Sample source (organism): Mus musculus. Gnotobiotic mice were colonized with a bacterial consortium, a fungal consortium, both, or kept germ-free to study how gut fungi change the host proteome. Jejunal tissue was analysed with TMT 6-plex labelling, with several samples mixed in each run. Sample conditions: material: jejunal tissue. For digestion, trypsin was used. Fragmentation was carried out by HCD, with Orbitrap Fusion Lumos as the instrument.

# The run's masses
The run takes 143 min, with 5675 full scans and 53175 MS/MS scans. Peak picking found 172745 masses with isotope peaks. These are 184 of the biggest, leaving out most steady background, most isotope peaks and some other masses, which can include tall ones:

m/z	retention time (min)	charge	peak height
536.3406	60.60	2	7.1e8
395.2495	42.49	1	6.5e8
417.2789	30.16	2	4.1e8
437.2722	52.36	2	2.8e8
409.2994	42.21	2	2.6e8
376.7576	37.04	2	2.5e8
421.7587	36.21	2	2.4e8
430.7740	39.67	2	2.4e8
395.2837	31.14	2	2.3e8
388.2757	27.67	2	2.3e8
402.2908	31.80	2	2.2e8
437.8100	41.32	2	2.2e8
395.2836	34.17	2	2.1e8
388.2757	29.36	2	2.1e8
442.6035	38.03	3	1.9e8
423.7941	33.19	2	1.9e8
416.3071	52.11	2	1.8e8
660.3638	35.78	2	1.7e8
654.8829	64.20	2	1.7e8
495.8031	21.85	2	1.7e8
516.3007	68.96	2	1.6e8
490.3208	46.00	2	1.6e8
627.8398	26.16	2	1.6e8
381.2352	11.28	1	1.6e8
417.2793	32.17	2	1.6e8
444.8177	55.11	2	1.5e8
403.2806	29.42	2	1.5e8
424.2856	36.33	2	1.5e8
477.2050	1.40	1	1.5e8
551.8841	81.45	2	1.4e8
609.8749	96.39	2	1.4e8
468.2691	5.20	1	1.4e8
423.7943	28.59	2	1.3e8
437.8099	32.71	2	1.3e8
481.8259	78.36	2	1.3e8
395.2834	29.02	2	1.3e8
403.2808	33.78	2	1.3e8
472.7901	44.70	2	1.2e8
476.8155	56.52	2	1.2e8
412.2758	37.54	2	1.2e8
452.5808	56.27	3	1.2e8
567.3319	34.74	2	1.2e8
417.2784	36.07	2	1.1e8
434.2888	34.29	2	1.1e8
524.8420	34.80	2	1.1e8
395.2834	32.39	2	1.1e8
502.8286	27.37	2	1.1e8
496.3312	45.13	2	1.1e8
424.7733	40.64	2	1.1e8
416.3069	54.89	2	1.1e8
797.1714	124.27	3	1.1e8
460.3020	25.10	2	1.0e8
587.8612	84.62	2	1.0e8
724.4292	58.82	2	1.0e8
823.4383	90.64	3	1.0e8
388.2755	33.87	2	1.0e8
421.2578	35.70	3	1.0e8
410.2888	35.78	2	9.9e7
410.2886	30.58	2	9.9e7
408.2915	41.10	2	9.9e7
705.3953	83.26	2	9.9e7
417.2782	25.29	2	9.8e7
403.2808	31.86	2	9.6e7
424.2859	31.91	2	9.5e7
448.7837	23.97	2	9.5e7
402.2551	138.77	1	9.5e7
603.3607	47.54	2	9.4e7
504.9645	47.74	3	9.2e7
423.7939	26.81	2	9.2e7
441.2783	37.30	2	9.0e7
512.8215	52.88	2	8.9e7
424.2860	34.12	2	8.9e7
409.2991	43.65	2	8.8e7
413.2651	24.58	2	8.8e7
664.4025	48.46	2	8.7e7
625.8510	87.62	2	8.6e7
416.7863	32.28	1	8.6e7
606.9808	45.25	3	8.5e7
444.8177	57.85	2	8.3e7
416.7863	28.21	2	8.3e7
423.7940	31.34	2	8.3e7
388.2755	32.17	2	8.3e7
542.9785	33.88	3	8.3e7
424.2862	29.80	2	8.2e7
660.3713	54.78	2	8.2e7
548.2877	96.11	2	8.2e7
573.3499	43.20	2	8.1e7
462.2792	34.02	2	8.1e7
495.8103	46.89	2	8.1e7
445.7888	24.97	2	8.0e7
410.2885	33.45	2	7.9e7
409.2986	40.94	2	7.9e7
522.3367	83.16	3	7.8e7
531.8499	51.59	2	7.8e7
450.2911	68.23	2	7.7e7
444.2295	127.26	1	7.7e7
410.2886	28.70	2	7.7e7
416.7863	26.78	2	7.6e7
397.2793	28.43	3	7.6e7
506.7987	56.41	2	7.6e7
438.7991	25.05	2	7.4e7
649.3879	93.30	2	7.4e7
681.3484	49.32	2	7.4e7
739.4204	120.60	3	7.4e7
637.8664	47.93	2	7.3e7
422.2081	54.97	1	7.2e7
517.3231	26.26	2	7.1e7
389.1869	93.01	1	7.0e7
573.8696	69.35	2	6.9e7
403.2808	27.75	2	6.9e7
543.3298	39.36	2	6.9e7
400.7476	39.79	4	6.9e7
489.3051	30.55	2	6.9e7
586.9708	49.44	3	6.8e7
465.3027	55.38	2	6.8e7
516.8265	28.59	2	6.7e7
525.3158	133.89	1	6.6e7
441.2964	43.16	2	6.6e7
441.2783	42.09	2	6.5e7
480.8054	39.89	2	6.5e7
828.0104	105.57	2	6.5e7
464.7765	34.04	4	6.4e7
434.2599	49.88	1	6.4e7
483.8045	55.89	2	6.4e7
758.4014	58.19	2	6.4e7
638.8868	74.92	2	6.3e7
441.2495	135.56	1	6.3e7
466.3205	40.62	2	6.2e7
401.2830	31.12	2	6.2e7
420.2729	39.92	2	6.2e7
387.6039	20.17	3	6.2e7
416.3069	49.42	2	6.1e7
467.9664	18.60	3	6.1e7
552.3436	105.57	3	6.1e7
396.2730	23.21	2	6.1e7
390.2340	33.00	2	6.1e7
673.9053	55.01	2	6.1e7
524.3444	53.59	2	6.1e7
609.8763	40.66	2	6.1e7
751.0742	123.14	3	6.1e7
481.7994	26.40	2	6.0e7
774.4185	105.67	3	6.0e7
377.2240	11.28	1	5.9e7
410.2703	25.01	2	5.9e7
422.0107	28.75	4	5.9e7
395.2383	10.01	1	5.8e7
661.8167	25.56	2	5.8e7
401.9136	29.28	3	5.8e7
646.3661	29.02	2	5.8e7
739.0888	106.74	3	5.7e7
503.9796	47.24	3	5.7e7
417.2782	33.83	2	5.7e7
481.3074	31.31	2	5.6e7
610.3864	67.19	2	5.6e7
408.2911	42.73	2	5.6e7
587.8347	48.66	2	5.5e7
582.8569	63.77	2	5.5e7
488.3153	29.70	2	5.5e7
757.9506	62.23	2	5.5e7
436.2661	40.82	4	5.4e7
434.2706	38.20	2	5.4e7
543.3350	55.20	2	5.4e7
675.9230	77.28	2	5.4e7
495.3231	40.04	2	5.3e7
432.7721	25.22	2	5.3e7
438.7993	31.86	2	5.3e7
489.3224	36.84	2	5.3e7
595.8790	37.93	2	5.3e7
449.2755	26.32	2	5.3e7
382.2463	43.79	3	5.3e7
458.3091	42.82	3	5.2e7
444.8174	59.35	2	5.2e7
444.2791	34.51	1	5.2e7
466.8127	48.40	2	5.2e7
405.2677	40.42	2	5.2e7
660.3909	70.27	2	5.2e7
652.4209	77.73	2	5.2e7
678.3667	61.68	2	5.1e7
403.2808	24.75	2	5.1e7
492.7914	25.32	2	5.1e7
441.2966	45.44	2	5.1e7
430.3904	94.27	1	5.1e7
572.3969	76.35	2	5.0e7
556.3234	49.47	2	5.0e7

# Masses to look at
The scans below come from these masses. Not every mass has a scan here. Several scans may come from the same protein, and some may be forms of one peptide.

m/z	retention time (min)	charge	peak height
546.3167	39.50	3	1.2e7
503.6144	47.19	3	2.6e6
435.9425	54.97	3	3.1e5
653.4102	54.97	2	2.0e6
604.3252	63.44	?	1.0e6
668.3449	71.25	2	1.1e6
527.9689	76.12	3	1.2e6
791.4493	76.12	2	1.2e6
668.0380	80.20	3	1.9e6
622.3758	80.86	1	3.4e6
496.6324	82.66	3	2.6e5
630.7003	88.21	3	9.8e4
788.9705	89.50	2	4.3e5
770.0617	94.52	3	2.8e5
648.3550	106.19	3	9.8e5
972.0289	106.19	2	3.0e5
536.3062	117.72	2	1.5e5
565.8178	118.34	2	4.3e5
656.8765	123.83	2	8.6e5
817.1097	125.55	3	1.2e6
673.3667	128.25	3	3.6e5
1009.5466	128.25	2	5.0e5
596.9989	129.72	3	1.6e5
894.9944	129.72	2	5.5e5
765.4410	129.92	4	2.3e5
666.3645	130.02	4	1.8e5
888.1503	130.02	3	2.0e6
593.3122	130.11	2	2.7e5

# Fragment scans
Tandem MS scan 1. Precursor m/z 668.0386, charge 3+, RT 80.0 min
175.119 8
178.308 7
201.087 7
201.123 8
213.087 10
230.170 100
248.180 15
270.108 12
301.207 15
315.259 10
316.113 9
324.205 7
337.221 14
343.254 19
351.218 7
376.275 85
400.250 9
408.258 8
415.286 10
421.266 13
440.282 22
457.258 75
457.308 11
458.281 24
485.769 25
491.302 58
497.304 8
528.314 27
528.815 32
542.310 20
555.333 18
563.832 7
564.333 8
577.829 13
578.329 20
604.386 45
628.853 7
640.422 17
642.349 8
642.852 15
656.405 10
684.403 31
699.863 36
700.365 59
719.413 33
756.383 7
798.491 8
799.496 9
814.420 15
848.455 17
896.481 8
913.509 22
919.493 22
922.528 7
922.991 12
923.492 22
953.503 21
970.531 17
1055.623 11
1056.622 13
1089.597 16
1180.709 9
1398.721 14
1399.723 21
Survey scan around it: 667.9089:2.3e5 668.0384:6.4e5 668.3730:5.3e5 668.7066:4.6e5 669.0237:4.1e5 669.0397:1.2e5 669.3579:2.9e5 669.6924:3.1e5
Interpreted peaks: 201.087 internal AE | 213.087 internal PD | 230.170 intact tag | 270.108 internal PDG | 301.207 b1 | 316.113 internal AED | 351.218 b4²⁺ | 376.275 y1 | 440.282 b2-NH3 | 457.258 b6²⁺ | 457.308 b2 | 485.769 b7²⁺ | 491.302 y2 | 542.310 b8²⁺ | 577.829 b9²⁺ | 604.386 y3 | 642.349 b10²⁺ | 684.403 b4-NH3 | 699.863 b11²⁺ | 700.365 b11²⁺ 13C | 719.413 y4 | 848.455 y5 | 896.481 b6-NH3 | 913.509 b6 | 919.493 y6 | 953.503 b7-NH3 | 970.531 b7 | 1089.597 y8 | 1398.721 b11 | 1399.723 b11 13C
Shortlist:
#1 (+229.16)-ARPFPDGLAEDIDK(+229.16), 99%
Source protein: Elongation factor 2 (Eef2, P58252)

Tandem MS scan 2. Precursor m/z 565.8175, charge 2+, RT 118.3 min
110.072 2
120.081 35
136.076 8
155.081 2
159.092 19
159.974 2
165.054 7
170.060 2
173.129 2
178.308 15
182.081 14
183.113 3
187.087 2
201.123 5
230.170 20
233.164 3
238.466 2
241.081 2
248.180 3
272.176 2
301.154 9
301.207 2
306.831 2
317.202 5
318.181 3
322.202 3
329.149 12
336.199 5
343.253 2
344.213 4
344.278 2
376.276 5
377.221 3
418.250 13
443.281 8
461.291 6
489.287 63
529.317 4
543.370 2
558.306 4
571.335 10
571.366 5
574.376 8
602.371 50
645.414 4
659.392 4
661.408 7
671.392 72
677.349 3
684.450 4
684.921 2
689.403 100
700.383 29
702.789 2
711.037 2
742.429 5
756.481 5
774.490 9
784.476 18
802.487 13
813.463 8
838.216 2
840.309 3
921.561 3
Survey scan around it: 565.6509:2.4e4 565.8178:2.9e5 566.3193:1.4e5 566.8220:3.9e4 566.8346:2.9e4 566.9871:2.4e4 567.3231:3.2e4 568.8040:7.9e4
Interpreted peaks: 120.081 imm(F) | 136.076 imm(Y) | 173.129 internal IS-CO | 182.081 y1 | 183.113 internal IS-H2O | 201.123 internal IS | 230.170 intact tag | 317.202 b1 | 329.149 y2 | 418.250 b2 | 461.291 a3 | 489.287 b3 | 574.376 a4 | 602.371 b4 | 661.408 a5 | 671.392 b5-H2O | 689.403 b5 | 774.490 a6 | 784.476 b6-H2O | 802.487 b6
Shortlist:
#1 (+229.16)-STAISLFY, 99%
Source protein: Elongation factor 2 (Eef2, P58252)

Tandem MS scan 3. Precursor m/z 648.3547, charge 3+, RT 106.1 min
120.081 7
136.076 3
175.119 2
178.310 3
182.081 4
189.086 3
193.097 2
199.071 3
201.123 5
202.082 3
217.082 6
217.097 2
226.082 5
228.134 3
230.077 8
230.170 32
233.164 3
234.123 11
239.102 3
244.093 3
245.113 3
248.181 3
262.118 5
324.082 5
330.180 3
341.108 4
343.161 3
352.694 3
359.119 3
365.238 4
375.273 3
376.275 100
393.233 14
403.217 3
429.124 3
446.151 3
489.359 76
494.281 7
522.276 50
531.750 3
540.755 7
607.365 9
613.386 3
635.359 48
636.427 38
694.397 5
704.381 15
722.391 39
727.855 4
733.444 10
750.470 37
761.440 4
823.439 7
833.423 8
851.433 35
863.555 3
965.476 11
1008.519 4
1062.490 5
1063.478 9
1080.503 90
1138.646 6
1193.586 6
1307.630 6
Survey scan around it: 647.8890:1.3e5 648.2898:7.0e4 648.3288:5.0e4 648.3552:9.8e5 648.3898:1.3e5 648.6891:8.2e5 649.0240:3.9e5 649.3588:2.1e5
Interpreted peaks: 120.081 imm(F) | 136.076 imm(Y) | 189.086 internal SE-CO | 199.071 internal SE-H2O | 201.123 internal LS | 202.082 internal ND-CO | 217.082 internal SE | 226.082 internal EN-H2O | 228.134 internal LN | 230.077 internal ND | 230.170 intact tag | 234.123 internal NF-CO | 244.093 internal EN | 262.118 internal NF | 341.108 internal END-H2O | 343.161 internal NDL | 359.119 internal END | 365.238 a1 | 376.275 y1 | 393.233 b1 | 446.151 internal SEND | 489.359 y2 | 494.281 a2 | 522.276 b2 | 607.365 a3 | 635.359 b3 | 636.427 y3 | 694.397 a4 | 704.381 b4-H2O | 722.391 b4 | 733.444 y4-NH3 | 750.470 y4 | 823.439 a5 | 833.423 b5-H2O | 851.433 b5 | 863.555 y5 | 965.476 b6 | 1062.490 b7-H2O | 1063.478 b7-NH3 | 1080.503 b7 | 1193.586 b8 | 1307.630 b9
Shortlist:
#1 (+229.16)-YELSENDLNFIK(+229.16), 99%
Source protein: Elongation factor 2 (Eef2, P58252)

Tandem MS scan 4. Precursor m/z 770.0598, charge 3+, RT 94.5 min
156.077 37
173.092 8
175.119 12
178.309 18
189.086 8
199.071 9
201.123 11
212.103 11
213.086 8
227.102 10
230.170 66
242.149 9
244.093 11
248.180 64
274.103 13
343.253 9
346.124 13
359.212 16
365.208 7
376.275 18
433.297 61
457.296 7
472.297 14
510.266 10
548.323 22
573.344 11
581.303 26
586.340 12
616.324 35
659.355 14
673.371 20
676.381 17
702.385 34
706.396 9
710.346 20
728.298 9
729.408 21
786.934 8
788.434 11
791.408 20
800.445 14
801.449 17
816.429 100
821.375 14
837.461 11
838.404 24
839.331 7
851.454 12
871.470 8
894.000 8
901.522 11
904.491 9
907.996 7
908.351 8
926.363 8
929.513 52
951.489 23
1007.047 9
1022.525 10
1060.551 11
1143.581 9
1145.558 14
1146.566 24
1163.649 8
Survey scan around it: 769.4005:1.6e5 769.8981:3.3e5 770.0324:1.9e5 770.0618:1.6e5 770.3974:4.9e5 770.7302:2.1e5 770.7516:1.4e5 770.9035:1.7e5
Interpreted peaks: 230.170 intact tag | 274.103 internal TGD | 359.212 b1 | 376.275 y1 | 433.297 y2 | 472.297 b2 | 510.266 y7²⁺ | 548.323 y3 | 573.344 b3 | 659.355 y4-NH3 | 676.381 y4 | 702.385 b4 | 788.434 a5 | 791.408 y5 | 816.429 b5 | 901.522 a6 | 904.491 y6 | 929.513 b6 | 1060.551 b7
Shortlist:
#1 (+229.16)-EITENLMATGDLDQDGK(+229.16), 99%
Source protein: Plastin-2 (Lcp1, Q61233)

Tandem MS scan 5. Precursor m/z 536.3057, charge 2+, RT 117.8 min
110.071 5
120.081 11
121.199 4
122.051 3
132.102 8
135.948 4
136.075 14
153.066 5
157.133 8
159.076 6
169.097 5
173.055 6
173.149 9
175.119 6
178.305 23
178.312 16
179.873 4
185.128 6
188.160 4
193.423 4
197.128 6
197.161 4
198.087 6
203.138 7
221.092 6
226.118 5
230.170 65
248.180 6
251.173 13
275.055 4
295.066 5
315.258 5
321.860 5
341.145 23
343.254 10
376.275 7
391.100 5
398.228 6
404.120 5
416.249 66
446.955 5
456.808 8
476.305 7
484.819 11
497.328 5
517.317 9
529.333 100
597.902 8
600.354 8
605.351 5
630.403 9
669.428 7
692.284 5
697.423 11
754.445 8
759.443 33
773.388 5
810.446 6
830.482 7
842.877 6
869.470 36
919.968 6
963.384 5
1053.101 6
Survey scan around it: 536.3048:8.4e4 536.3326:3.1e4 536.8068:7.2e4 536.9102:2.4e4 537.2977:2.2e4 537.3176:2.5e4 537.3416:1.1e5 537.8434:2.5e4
Interpreted peaks: 132.102 y1 | 185.128 y2-H2O | 203.138 y2 | 226.118 internal PAG | 230.170 intact tag | 341.145 internal PAGD | 416.249 b1 | 529.333 b2 | 669.428 a4 | 697.423 b4 | 754.445 b5 | 869.470 b6
Shortlist:
#1 (+229.16)-WLPAGDAL, 99%
Source protein: Elongation factor 2 (Eef2, P58252)

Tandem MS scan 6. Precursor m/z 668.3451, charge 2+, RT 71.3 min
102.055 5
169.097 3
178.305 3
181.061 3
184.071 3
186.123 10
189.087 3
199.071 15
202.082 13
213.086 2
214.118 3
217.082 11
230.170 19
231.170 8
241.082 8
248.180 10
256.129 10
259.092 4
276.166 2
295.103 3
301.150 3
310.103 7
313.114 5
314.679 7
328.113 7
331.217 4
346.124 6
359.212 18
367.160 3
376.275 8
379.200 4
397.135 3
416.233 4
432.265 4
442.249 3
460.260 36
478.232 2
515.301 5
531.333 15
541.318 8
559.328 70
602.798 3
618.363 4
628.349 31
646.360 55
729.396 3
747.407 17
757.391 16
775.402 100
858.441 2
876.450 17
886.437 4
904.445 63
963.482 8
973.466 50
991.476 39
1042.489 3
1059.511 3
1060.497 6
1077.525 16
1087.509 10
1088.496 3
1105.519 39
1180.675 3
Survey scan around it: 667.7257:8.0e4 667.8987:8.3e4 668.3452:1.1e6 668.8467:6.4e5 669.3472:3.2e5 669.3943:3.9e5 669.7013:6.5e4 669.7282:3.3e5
Interpreted peaks: 102.055 imm(E) | 184.071 internal SN-H2O | 186.123 internal NV-CO | 189.087 internal SE-CO | 199.071 internal SE-H2O | 202.082 internal SN | 214.118 internal NV | 217.082 internal SE | 230.170 intact tag | 231.170 y2 | 241.082 internal EE-H2O | 259.092 internal EE | 301.150 internal SNV | 328.113 internal SEE-H2O | 331.217 a1 | 346.124 internal SEE | 359.212 b1 | 432.265 a2 | 442.249 b2-H2O | 460.260 b2 | 531.333 a3 | 541.318 b3-H2O | 559.328 b3 | 618.363 a4 | 628.349 b4-H2O | 646.360 b4 | 747.407 a5 | 757.391 b5-H2O | 775.402 b5 | 876.450 a6 | 886.437 b6-H2O | 904.445 b6 | 963.482 a7 | 973.466 b7-H2O | 991.476 b7 | 1077.525 a8 | 1087.509 b8-H2O | 1088.496 b8-NH3 | 1105.519 b8
Shortlist:
#1 (+229.16)-ETVSEESNVL, 99%
Source protein: Elongation factor 2 (Eef2, P58252)

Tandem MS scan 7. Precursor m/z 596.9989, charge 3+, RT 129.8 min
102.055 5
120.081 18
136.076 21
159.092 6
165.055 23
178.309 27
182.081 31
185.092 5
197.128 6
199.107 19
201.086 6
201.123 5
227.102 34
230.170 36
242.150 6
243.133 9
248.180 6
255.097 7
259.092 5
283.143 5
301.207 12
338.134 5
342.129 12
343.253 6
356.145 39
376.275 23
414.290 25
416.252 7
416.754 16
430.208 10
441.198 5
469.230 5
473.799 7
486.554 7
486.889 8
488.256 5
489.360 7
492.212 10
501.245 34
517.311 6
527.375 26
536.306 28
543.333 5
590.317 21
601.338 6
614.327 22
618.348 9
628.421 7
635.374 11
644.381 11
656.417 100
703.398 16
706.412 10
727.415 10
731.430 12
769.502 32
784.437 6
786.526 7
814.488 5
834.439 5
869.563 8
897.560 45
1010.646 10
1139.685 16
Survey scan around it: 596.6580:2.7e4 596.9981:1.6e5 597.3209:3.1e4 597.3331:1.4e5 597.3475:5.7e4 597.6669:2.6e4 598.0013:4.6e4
Interpreted peaks: 102.055 imm(E) | 136.076 imm(Y) | 182.081 y1 | 230.170 intact tag | 301.207 b1 | 338.134 internal EPE-H2O | 356.145 internal EPE | 414.290 b2 | 469.230 internal LEPE | 527.375 b3 | 628.421 a4 | 656.417 b4 | 769.502 b5 | 869.563 a6 | 897.560 b6 | 1010.646 b7 | 1139.685 b8
Shortlist:
#1 (+229.16)-ALLELQLEPEELY, 50%
#2 (+229.16)-ALLELQLEPEEIY, 50%
I/L variants: identical fragment masses.
Source protein: Elongation factor 2 (Eef2, P58252)

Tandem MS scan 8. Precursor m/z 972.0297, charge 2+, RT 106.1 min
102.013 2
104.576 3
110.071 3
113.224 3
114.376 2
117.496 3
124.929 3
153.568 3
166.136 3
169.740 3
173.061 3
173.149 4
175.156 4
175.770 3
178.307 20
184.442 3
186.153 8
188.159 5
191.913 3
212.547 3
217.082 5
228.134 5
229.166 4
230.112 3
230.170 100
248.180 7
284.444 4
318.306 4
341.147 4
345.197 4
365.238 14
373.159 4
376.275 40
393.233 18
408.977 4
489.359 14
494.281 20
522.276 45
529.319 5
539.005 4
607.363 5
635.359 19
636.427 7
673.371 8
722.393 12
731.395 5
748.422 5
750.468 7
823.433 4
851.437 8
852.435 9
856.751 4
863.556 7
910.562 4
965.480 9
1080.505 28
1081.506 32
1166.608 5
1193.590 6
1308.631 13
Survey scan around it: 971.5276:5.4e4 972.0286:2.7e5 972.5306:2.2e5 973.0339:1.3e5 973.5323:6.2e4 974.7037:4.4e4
The same neutral mass as scan 3, in a different charge state and at about the same time. Recurring here: scan 3's b6, b7, b8, y1, y2, y3, y4 and y5.
Interpreted peaks: 217.082 internal SE | 228.134 internal LN | 230.170 intact tag | 365.238 a1 | 376.275 y1 | 393.233 b1 | 489.359 y2 | 494.281 a2 | 522.276 b2 | 607.363 a3 | 635.359 b3 | 636.427 y3 | 722.393 b4 | 750.468 y4 | 851.437 b5 | 863.556 y5 | 965.480 b6 | 1080.505 b7 | 1081.506 b7 13C | 1193.590 b8
Shortlist:
#1 (+229.16)-YELSENDLNFIK(+229.16), 99%
Source protein: Elongation factor 2 (Eef2, P58252)

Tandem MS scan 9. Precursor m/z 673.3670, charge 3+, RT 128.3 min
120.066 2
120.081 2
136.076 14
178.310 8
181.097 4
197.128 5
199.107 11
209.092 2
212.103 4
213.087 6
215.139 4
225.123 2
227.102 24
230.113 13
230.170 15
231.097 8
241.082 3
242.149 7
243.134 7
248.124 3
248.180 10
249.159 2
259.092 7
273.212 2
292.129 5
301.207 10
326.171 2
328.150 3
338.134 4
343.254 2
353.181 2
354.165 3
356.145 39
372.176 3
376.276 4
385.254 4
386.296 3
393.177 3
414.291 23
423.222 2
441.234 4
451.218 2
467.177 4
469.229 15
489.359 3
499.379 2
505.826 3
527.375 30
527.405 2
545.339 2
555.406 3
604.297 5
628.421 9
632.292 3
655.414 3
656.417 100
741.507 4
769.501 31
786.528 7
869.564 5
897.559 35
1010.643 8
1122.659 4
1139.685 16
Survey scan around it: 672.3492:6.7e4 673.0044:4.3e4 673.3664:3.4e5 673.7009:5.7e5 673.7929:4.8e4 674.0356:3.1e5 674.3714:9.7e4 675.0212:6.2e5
Interpreted peaks: 120.066 y1 | 136.076 imm(Y) | 199.107 internal EP-CO | 209.092 internal EP-H2O | 215.139 internal LE-CO | 225.123 internal LE-H2O | 227.102 internal EP | 230.113 y2-H2O | 230.170 intact tag | 231.097 y2-NH3 | 241.082 internal EE-H2O | 242.149 internal LQ | 243.134 internal LE | 248.124 y2 | 259.092 internal EE | 273.212 a1 | 292.129 internal YQ | 301.207 b1 | 338.134 internal EPE-H2O | 354.165 internal EEL-H2O | 356.145 internal EPE | 372.176 internal EEL | 386.296 a2 | 393.177 y3-H2O | 414.291 b2 | 469.229 internal LEPE | 499.379 a3 | 527.375 b3 | 628.421 a4 | 632.292 internal PEELY | 656.417 b4 | 741.507 a5 | 769.501 b5 | 869.564 a6 | 897.559 b6 | 1010.643 b7 | 1122.659 b8-NH3 | 1139.685 b8
Shortlist:
#1 (+229.16)-ALLELQLEPEELYQT, 50%
#2 (+229.16)-ALLELQLEPEEIYQT, 50%
I/L variants: identical fragment masses.
Source protein: Elongation factor 2 (Eef2, P58252)

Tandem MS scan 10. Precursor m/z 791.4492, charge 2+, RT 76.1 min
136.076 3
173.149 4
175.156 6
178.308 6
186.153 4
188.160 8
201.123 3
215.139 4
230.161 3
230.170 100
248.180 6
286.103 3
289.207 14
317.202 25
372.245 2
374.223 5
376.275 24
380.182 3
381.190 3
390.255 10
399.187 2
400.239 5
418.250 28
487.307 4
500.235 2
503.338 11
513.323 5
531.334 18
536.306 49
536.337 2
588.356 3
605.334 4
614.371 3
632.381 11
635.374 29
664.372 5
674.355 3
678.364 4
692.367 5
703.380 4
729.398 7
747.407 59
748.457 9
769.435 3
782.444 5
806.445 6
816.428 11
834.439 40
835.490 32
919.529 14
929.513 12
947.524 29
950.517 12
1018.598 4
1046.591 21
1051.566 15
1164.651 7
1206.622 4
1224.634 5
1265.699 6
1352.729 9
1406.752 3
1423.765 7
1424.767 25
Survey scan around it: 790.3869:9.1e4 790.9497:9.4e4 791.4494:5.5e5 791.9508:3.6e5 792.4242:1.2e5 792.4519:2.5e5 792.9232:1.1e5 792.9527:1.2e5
Interpreted peaks: 201.123 internal SL | 215.139 internal TL | 230.170 intact tag | 289.207 a1 | 317.202 b1 | 376.275 y1 | 390.255 a2 | 400.239 b2-H2O | 418.250 b2 | 503.338 a3 | 513.323 b3-H2O | 531.334 b3 | 536.306 y2 | 614.371 b4-H2O | 632.381 b4 | 635.374 y3 | 729.398 b5-H2O | 747.407 b5 | 748.457 y4 | 782.444 parent-H2O²⁺ | 806.445 a6 | 816.428 b6-H2O | 834.439 b6 | 835.490 y5 | 919.529 a7 | 929.513 b7-H2O | 947.524 b7 | 950.517 y6 | 1018.598 a8 | 1046.591 b8 | 1051.566 y7 | 1164.651 y8 | 1206.622 b9 | 1265.699 y9
Shortlist:
#1 (+229.16)-STLTDSLVC(+57.02)K(+229.16), 99%
Source protein: Elongation factor 2 (Eef2, P58252)

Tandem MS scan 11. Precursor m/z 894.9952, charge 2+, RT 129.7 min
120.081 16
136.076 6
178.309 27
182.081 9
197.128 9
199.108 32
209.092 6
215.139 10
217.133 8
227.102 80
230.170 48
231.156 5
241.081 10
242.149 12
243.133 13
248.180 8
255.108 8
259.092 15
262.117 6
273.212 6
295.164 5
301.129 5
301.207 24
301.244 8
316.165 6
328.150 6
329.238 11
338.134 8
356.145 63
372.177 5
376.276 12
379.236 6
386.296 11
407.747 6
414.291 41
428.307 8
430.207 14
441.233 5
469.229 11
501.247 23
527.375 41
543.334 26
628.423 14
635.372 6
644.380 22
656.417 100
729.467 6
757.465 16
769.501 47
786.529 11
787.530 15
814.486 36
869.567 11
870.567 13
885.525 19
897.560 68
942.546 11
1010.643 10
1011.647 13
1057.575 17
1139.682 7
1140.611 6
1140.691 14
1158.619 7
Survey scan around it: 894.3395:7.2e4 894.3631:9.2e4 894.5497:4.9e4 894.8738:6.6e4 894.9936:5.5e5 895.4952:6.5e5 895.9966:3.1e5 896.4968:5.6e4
Interpreted peaks: 136.076 imm(Y) | 182.081 y1 | 230.170 intact tag | 273.212 a1 | 295.164 y2 | 301.207 b1 | 338.134 internal EPE-H2O | 356.145 internal EPE | 372.177 internal EEL | 386.296 a2 | 414.291 b2 | 469.229 internal LEPE | 527.375 b3 | 628.423 a4 | 656.417 b4 | 769.501 b5 | 869.567 a6 | 897.560 b6 | 1010.643 b7 | 1139.682 b8
Shortlist:
#1 (+229.16)-ALLELQLEPEELY, 50%
#2 (+229.16)-ALLELQLEPEEIY, 50%
I/L variants: identical fragment masses.
Source protein: Elongation factor 2 (Eef2, P58252)

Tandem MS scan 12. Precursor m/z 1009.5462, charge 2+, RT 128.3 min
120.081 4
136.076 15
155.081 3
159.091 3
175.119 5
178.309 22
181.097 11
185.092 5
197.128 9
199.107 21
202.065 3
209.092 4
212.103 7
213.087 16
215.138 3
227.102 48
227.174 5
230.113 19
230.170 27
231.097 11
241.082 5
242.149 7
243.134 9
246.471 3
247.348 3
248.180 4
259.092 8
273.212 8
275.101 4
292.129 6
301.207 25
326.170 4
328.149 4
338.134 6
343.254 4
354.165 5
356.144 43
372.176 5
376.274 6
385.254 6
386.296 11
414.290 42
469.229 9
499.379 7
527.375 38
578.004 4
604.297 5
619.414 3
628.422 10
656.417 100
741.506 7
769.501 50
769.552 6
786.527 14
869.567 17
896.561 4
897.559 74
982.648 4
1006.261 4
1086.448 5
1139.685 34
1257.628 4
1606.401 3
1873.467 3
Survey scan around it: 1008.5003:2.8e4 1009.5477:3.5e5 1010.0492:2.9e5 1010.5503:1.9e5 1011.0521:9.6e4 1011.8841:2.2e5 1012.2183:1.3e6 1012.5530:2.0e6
Interpreted peaks: 136.076 imm(Y) | 199.107 internal EP-CO | 209.092 internal EP-H2O | 215.138 internal LE-CO | 227.102 internal EP | 227.174 internal LL | 230.113 y2-H2O | 230.170 intact tag | 231.097 y2-NH3 | 241.082 internal EE-H2O | 242.149 internal LQ | 243.134 internal LE | 259.092 internal EE | 273.212 a1 | 292.129 internal YQ | 301.207 b1 | 338.134 internal EPE-H2O | 354.165 internal EEL-H2O | 356.144 internal EPE | 372.176 internal EEL | 386.296 a2 | 414.290 b2 | 469.229 internal LEPE | 499.379 a3 | 527.375 b3 | 628.422 a4 | 656.417 b4 | 741.506 a5 | 769.501 b5 | 869.567 a6 | 897.559 b6 | 1139.685 b8
Shortlist:
#1 (+229.16)-ALLELQLEPEELYQT, 50%
#2 (+229.16)-ALLELQLEPEEIYQT, 50%
I/L variants: identical fragment masses.
Source protein: Elongation factor 2 (Eef2, P58252)

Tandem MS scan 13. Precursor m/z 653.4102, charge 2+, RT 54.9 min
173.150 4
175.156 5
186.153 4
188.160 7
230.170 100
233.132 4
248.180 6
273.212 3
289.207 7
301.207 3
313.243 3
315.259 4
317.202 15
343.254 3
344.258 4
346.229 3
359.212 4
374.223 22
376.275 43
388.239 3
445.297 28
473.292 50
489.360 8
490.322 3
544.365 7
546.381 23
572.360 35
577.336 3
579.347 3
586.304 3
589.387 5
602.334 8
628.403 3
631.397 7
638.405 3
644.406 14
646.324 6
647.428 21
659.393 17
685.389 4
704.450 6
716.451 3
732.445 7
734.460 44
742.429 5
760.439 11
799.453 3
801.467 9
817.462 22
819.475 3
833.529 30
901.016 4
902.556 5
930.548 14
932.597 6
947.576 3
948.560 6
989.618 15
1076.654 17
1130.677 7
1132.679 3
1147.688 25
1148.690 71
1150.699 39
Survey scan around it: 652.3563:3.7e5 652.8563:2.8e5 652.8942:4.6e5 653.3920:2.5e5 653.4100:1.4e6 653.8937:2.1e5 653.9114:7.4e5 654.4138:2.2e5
Interpreted peaks: 230.170 intact tag | 289.207 a1 | 317.202 b1 | 346.229 a2 | 374.223 b2 | 376.275 y1 | 445.297 a3 | 473.292 b3 | 489.360 y2 | 544.365 a4 | 546.381 y3 | 572.360 b4 | 631.397 a5 | 644.406 parent-H2O²⁺ | 647.428 y4 | 659.393 b5 | 716.451 y5-H2O | 732.445 a6 | 734.460 y5 | 742.429 b6-H2O | 760.439 b6 | 799.453 b7-H2O | 817.462 b7 | 833.529 y6 | 902.556 a8 | 930.548 b8 | 932.597 y7 | 989.618 y8
Shortlist:
#1 (+229.16)-SGVVSTGLK(+229.16), 99%
Source protein: Elongation factor 2 (Eef2, P58252)

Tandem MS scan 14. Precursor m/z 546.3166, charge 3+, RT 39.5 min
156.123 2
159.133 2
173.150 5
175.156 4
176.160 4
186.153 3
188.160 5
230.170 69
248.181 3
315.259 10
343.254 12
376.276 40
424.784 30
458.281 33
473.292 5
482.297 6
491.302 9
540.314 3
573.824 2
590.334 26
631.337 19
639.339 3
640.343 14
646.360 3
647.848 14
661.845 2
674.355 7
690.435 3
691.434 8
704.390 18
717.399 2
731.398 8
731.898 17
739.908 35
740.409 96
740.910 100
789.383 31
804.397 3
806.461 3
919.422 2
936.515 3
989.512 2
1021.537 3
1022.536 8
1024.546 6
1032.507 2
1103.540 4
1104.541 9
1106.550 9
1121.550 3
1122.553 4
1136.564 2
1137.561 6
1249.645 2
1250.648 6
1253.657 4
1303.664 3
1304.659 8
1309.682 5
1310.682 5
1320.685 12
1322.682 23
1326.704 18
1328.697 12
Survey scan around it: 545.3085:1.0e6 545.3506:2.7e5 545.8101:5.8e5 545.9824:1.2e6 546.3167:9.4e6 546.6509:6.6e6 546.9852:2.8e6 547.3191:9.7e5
Interpreted peaks: 230.170 intact tag | 315.259 a1 | 343.254 b1 | 376.276 y1 | 424.784 y3²⁺ | 458.281 b2 | 473.292 y2-H2O | 482.297 y4²⁺ | 491.302 y2 | 540.314 parent-H2O³⁺ | 573.824 b6²⁺ | 590.334 y6²⁺ | 631.337 b7²⁺ | 639.339 y7-NH3²⁺ | 646.360 a4 | 647.848 y7²⁺ | 674.355 b4 | 789.383 b5
Shortlist:
#1 (+229.16)-LDSEDK(+229.16)DK(+229.16), 99%
Source protein: Elongation factor 2 (Eef2, P58252)

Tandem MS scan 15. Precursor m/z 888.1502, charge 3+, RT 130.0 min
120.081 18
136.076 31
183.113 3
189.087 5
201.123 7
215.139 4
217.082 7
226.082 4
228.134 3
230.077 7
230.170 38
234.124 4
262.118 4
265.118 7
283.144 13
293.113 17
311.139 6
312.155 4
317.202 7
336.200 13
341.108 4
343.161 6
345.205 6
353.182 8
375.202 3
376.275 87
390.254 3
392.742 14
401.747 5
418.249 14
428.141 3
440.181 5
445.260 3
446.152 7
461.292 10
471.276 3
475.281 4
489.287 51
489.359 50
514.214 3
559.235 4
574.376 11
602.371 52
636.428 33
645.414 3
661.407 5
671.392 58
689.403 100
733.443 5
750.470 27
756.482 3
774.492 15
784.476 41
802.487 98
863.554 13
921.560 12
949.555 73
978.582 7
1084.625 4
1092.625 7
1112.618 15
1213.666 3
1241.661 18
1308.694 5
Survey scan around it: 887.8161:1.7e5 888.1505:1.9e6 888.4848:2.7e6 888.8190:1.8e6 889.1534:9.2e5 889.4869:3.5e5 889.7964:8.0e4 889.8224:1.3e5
Compared with scan 8, the neutral mass is about 719.38 Da heavier. Recurring here: that scan's y1, y2, y3, y4 and y5. Moved by the same mass: scan 8's b1 to 1112.618 (b8 here), b2 to 1241.661 (b9 here).
Interpreted peaks: 120.081 imm(F) | 136.076 imm(Y) | 183.113 internal IS-H2O | 189.087 internal SE-CO | 201.123 internal IS | 217.082 internal SE | 228.134 internal LN | 230.077 internal ND | 230.170 intact tag | 234.124 internal NF-CO | 262.118 internal NF | 265.118 internal YE-CO | 283.144 internal FY-CO | 293.113 internal YE | 311.139 internal FY | 317.202 b1 | 343.161 internal NDL | 375.202 internal LNF | 376.275 y1 | 390.254 a2 | 418.249 b2 | 440.181 internal FYE | 446.152 internal SEND | 461.292 a3 | 471.276 b3-H2O | 489.287 b3 | 489.359 y2 | 574.376 a4 | 602.371 b4 | 636.428 y3 | 661.407 a5 | 671.392 b5-H2O | 689.403 b5 | 733.443 y4-NH3 | 750.470 y4 | 774.492 a6 | 784.476 b6-H2O | 802.487 b6 | 863.554 y5 | 921.560 a7 | 949.555 b7 | 978.582 y6 | 1084.625 a8 | 1092.625 y7 | 1112.618 b8 | 1213.666 a9 | 1241.661 b9 | 1308.694 y9
Shortlist:
#1 (+229.16)-STAISLFYELSENDLNFIK(+229.16), 99%
Source protein: Elongation factor 2 (Eef2, P58252)

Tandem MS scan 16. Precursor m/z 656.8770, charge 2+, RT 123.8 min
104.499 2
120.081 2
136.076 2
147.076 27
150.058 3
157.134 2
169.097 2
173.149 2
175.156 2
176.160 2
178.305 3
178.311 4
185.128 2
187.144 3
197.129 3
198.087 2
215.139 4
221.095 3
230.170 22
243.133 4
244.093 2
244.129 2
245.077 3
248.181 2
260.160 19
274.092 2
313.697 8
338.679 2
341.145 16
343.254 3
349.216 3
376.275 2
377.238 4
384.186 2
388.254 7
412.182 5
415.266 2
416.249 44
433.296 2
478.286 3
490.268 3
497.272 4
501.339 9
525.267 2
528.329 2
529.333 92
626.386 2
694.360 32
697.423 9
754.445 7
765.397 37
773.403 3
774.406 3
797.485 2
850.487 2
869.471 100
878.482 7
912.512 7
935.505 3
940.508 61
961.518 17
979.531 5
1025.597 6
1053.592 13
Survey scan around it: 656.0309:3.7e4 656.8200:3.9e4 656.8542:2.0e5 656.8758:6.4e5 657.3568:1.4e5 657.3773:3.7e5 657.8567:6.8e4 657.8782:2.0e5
Against scan 5, the neutral mass is about 241.14 Da heavier. Recurring here: that scan's b1, b2, b4, b5 and b6.
Interpreted peaks: 147.076 y1 | 157.134 internal AL-CO | 169.097 internal PA | 185.128 internal AL | 230.170 intact tag | 243.133 y2-NH3 | 244.093 internal AGD | 260.160 y2 | 341.145 internal PAGD | 388.254 a1 | 412.182 internal PAGDA | 416.249 b1 | 501.339 a2 | 525.267 internal PAGDAL | 529.333 b2 | 626.386 b3 | 697.423 b4 | 754.445 b5 | 869.471 b6 | 912.512 a7 | 940.508 b7 | 1025.597 a8 | 1053.592 b8
Shortlist:
#1 (+229.16)-WLPAGDALLQ, 99%
Source protein: Elongation factor 2 (Eef2, P58252)

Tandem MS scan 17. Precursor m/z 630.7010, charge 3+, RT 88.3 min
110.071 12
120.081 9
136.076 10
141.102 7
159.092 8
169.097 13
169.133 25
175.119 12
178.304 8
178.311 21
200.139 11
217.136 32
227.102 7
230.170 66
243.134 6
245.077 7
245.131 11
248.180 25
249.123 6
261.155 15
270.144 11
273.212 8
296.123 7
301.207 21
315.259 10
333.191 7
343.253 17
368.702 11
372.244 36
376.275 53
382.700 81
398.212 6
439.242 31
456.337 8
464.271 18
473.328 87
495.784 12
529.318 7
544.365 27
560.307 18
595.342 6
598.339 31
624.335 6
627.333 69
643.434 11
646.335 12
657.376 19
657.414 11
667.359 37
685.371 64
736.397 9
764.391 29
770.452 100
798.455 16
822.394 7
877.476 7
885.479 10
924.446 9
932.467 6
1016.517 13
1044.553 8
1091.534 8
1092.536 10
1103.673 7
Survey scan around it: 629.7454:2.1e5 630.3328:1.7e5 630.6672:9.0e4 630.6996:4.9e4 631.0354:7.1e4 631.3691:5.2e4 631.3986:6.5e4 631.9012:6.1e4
Interpreted peaks: 110.071 imm(H) | 136.076 imm(Y) | 230.170 intact tag | 273.212 a1 | 301.207 b1 | 376.275 y1 | 382.700 b4²⁺ | 439.242 b5²⁺ | 464.271 b2 | 473.328 y2 | 495.784 b6²⁺ | 544.365 y3 | 560.307 b7²⁺ | 624.335 b8²⁺ | 627.333 b3 | 643.434 y4 | 736.397 a4 | 764.391 b4 | 877.476 b5
Shortlist:
#1 (+229.16)-AYYHLLEQVAPK(+229.16), 99%
Source protein: Plastin-2 (Lcp1, Q61233)

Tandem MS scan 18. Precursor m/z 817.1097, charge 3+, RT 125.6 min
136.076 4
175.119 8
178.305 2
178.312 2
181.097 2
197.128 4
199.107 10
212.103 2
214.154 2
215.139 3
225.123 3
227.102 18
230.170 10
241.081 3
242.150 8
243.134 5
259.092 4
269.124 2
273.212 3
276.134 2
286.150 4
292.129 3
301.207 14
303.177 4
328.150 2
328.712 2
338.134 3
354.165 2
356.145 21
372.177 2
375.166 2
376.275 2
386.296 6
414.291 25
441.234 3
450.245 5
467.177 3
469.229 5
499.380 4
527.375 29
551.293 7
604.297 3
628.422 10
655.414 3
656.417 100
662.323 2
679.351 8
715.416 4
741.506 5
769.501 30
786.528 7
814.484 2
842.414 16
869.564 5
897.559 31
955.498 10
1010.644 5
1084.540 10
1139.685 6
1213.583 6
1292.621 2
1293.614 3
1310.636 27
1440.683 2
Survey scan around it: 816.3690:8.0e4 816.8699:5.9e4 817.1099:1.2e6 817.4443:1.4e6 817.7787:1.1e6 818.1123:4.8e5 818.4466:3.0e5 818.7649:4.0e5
Interpreted peaks: 136.076 imm(Y) | 175.119 y1 | 199.107 internal EP-CO | 214.154 internal LQ-CO | 215.139 internal LE-CO | 225.123 internal LE-H2O | 227.102 internal EP | 230.170 intact tag | 241.081 internal EE-H2O | 242.150 internal LQ | 243.134 internal LE | 259.092 internal EE | 273.212 a1 | 276.134 internal FQ | 286.150 y2-NH3 | 292.129 internal YQ | 301.207 b1 | 303.177 y2 | 338.134 internal EPE-H2O | 354.165 internal EEL-H2O | 356.145 internal EPE | 372.177 internal EEL | 386.296 a2 | 414.291 b2 | 450.245 y3 | 469.229 internal LEPE | 499.380 a3 | 527.375 b3 | 551.293 y4 | 628.422 a4 | 656.417 b4 | 662.323 y5-NH3 | 679.351 y5 | 741.506 a5 | 769.501 b5 | 842.414 y6 | 869.564 a6 | 897.559 b6 | 955.498 y7 | 1010.644 b7 | 1084.540 y8 | 1139.685 b8 | 1213.583 y9 | 1292.621 y10-H2O | 1293.614 y10-NH3 | 1310.636 y10
Shortlist:
#1 (+229.16)-ALLELQLEPEELYQTFQR, 50%
#2 (+229.16)-ALLELQLEPEEIYQTFQR, 50%
I/L variants: identical fragment masses.
Source protein: Elongation factor 2 (Eef2, P58252)

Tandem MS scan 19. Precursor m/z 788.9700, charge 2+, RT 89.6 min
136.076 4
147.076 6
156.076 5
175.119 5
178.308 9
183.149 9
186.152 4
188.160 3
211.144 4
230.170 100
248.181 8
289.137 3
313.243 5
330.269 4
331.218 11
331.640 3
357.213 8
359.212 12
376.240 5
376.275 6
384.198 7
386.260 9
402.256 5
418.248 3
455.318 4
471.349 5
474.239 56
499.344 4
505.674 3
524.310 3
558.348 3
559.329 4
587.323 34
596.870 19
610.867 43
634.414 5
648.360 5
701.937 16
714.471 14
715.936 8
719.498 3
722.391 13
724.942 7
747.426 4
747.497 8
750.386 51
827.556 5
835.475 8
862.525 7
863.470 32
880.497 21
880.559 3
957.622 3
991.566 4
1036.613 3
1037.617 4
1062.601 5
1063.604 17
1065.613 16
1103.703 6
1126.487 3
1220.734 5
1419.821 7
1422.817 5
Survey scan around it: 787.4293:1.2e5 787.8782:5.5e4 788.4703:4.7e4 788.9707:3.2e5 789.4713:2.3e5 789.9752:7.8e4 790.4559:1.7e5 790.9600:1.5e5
Interpreted peaks: 136.076 imm(Y) | 147.076 y1 | 183.149 internal PI-CO | 211.144 internal PI | 230.170 intact tag | 331.218 a1 | 357.213 y3 | 359.212 b1 | 455.318 internal K(+229.16)P | 471.349 internal LK(+229.16) | 474.239 b2 | 559.329 a3 | 587.323 b3 | 610.867 b6²⁺ | 634.414 internal YLK(+229.16) | 714.471 y4 | 715.936 b8²⁺ | 722.391 a4 | 747.497 internal LYLK(+229.16) | 750.386 b4 | 827.556 y5 | 835.475 a5 | 863.470 b5 | 1103.703 y7 | 1220.734 b6
Shortlist:
#1 (+229.16)-EDLYLK(+229.16)PIQ, 99%
Source protein: Elongation factor 2 (Eef2, P58252)

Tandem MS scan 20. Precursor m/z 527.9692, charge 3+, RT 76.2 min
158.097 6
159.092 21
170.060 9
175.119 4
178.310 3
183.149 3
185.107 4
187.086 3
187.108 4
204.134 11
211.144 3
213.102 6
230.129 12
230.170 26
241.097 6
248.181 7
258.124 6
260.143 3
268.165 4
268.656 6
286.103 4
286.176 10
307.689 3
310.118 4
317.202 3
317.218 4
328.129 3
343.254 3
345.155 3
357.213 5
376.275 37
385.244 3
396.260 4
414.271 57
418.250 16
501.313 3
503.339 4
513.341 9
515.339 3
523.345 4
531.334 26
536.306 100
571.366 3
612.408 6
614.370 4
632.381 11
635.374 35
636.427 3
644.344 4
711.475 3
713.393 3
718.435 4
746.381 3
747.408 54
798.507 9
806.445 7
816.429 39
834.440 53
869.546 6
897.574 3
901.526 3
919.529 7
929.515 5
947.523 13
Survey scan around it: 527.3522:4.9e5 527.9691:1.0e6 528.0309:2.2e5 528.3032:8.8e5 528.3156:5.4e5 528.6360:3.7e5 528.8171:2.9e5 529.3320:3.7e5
The same neutral mass as scan 10, at another charge and at about the same time. Shared peaks include that scan's b3, b4, b5, b6, b7, y1, y2 and y3.
Interpreted peaks: 230.170 intact tag | 260.143 y2-NH3²⁺ | 268.656 y2²⁺ | 317.202 b1 | 376.275 y1 | 418.250 b2 | 503.339 a3 | 531.334 b3 | 536.306 y2 | 614.370 b4-H2O | 632.381 b4 | 635.374 y3 | 747.408 b5 | 806.445 a6 | 816.429 b6-H2O | 834.440 b6 | 919.529 a7 | 929.515 b7-H2O | 947.523 b7
Shortlist:
#1 (+229.16)-STLTDSLVC(+57.02)K(+229.16), 99%
Source protein: Elongation factor 2 (Eef2, P58252)

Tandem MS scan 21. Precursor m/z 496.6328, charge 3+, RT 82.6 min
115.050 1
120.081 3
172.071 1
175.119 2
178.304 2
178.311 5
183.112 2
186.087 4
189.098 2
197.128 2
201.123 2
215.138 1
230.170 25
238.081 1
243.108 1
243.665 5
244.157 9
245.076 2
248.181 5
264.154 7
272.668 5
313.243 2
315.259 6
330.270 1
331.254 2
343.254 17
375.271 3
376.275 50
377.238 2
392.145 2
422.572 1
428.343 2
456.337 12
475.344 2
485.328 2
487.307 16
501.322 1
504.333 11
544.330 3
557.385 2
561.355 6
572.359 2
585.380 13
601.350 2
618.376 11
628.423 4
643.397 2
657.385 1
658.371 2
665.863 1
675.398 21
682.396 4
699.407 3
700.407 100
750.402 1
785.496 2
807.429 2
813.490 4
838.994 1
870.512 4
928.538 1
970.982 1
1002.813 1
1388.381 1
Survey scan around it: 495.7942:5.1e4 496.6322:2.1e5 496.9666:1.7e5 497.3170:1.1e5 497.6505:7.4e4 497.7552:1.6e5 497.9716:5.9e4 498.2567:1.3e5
Interpreted peaks: 115.050 internal GG | 172.071 internal GGG | 186.087 internal GQ | 230.170 intact tag | 243.108 internal GGQ | 244.157 y2-NH3²⁺ | 245.076 internal ED | 272.668 y3-NH3²⁺ | 315.259 a1 | 343.254 b1 | 376.275 y1 | 428.343 a2 | 456.337 b2 | 487.307 y2-NH3 | 504.333 y2 | 544.330 y3-NH3 | 557.385 a3 | 561.355 y3 | 585.380 b3 | 601.350 y4-NH3 | 618.376 y4 | 658.371 y5-NH3 | 675.398 y5 | 682.396 b4-H2O | 700.407 b4 | 785.496 a5 | 813.490 b5 | 870.512 b6
Shortlist:
#1 (+229.16)-ILEDIGGGQK(+229.16), 99%
Source protein: Plastin-2 (Lcp1, Q61233)

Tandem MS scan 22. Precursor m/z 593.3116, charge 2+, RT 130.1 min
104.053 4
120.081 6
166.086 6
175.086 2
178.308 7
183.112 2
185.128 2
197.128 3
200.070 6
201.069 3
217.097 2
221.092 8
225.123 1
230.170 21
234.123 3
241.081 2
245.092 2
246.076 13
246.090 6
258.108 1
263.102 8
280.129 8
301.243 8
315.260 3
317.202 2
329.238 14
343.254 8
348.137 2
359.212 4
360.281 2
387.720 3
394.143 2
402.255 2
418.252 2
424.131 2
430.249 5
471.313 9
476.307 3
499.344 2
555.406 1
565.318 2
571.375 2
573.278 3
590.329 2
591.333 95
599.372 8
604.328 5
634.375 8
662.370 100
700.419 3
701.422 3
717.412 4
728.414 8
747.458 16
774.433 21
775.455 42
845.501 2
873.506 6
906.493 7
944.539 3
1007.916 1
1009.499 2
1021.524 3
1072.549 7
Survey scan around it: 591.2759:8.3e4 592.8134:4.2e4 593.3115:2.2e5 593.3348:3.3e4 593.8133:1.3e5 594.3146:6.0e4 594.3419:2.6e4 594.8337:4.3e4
Interpreted peaks: 104.053 imm(M) | 120.081 imm(F) | 166.086 y1 | 185.128 internal AI | 230.170 intact tag | 246.090 internal MN | 263.102 y2-NH3 | 280.129 y2 | 301.243 a1 | 329.238 b1 | 394.143 y3-NH3 | 476.307 b2 | 591.333 b3 | 634.375 a4 | 662.370 b4 | 747.458 a5 | 775.455 b5 | 906.493 b6
Shortlist:
#1 (+229.16)-VFDAIMNF, 99%
Source protein: Elongation factor 2 (Eef2, P58252)

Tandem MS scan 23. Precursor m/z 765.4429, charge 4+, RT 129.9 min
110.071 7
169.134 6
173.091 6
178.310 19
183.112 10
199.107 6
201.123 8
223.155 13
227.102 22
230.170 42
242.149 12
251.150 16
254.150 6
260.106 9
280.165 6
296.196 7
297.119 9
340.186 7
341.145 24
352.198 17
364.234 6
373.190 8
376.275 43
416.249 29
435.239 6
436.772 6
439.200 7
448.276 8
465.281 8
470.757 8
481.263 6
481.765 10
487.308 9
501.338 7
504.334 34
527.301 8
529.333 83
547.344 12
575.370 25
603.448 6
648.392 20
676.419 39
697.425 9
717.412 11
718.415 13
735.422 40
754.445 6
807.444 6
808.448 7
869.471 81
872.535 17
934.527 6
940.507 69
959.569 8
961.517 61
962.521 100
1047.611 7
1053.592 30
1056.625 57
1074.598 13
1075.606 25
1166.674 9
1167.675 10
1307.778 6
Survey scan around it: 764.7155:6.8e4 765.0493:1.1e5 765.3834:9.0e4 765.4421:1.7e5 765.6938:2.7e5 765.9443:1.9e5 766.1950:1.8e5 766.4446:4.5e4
Against scan 16, the neutral mass is about 1746.00 Da heavier. The peaks in common include scan 16's b1, b2, b4, b5, b6, b7 and b8.
Interpreted peaks: 110.071 imm(H) | 173.091 internal TA | 183.112 internal VT-H2O | 201.123 internal VT | 223.155 internal IH-CO | 230.170 intact tag | 242.149 internal LQ | 251.150 internal IH | 260.106 internal QM | 341.145 internal PAGD | 352.198 internal TIH | 364.234 internal IHL | 373.190 internal LQM | 376.275 y1 | 416.249 b1 | 436.772 y6²⁺ | 465.281 internal ITIH | 487.308 y2-NH3 | 501.338 a2 | 504.334 y2 | 529.333 b2 | 575.370 y3 | 676.419 y4 | 697.425 b4 | 754.445 b5 | 869.471 b6 | 872.535 y6 | 940.507 b7 | 959.569 y7 | 1053.592 b8 | 1056.625 y8 | 1166.674 b9 | 1167.675 b9 13C
Shortlist:
#1 (+229.16)-WLPAGDALLQMITIHLPSPVTAQK(+229.16), 99%
Source protein: Elongation factor 2 (Eef2, P58252)

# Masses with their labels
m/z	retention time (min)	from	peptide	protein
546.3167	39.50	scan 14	(+229.16)-LDSEDK(+229.16)DK(+229.16)	Eef2
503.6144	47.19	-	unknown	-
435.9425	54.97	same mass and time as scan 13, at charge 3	(+229.16)-SGVVSTGLK(+229.16)	Eef2
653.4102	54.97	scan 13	(+229.16)-SGVVSTGLK(+229.16)	Eef2
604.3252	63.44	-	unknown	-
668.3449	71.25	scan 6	(+229.16)-ETVSEESNVL	Eef2
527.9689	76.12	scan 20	(+229.16)-STLTDSLVC(+57.02)K(+229.16)	Eef2
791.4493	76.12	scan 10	(+229.16)-STLTDSLVC(+57.02)K(+229.16)	Eef2
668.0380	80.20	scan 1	(+229.16)-ARPFPDGLAEDIDK(+229.16)	Eef2
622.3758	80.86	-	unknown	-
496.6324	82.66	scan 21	(+229.16)-ILEDIGGGQK(+229.16)	Lcp1
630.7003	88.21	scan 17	(+229.16)-AYYHLLEQVAPK(+229.16)	Lcp1
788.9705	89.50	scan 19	(+229.16)-EDLYLK(+229.16)PIQ	Eef2
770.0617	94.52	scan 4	(+229.16)-EITENLMATGDLDQDGK(+229.16)	Lcp1
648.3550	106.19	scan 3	(+229.16)-YELSENDLNFIK(+229.16)	Eef2
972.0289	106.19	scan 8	(+229.16)-YELSENDLNFIK(+229.16)	Eef2
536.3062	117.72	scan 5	(+229.16)-WLPAGDAL	Eef2
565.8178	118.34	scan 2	(+229.16)-STAISLFY	Eef2
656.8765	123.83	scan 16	(+229.16)-WLPAGDALLQ	Eef2
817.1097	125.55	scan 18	(+229.16)-ALLELQLEPEELYQTFQR (I or L uncertain)	Eef2
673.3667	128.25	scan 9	(+229.16)-ALLELQLEPEELYQT (I or L uncertain)	Eef2
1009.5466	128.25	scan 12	(+229.16)-ALLELQLEPEELYQT (I or L uncertain)	Eef2
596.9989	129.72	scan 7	(+229.16)-ALLELQLEPEELY (I or L uncertain)	Eef2
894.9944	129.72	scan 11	(+229.16)-ALLELQLEPEELY (I or L uncertain)	Eef2
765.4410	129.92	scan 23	(+229.16)-WLPAGDALLQMITIHLPSPVTAQK(+229.16)	Eef2
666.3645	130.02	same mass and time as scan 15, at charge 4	(+229.16)-STAISLFYELSENDLNFIK(+229.16)	Eef2
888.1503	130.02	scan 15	(+229.16)-STAISLFYELSENDLNFIK(+229.16)	Eef2
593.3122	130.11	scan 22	(+229.16)-VFDAIMNF	Eef2

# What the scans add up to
- Scans 1, 2, 3, 5, 6, 7, 8, 9, 10, 11, 12, 13, 14, 15, 16, 18, 19, 20, 22 and 23: 16 peptides of Elongation factor 2 (Eef2, P58252). These scans cover residues 33-42, 72-90, 163-180, 300-307, 323-330, 343-366, 418-426, 440-448, 581-590 and 606-619 of its 858 residues.
- Scans 4, 17 and 21: 3 peptides of Plastin-2 (Lcp1, Q61233). These scans cover residues 52-68, 298-309 and 506-515 of its 627 residues.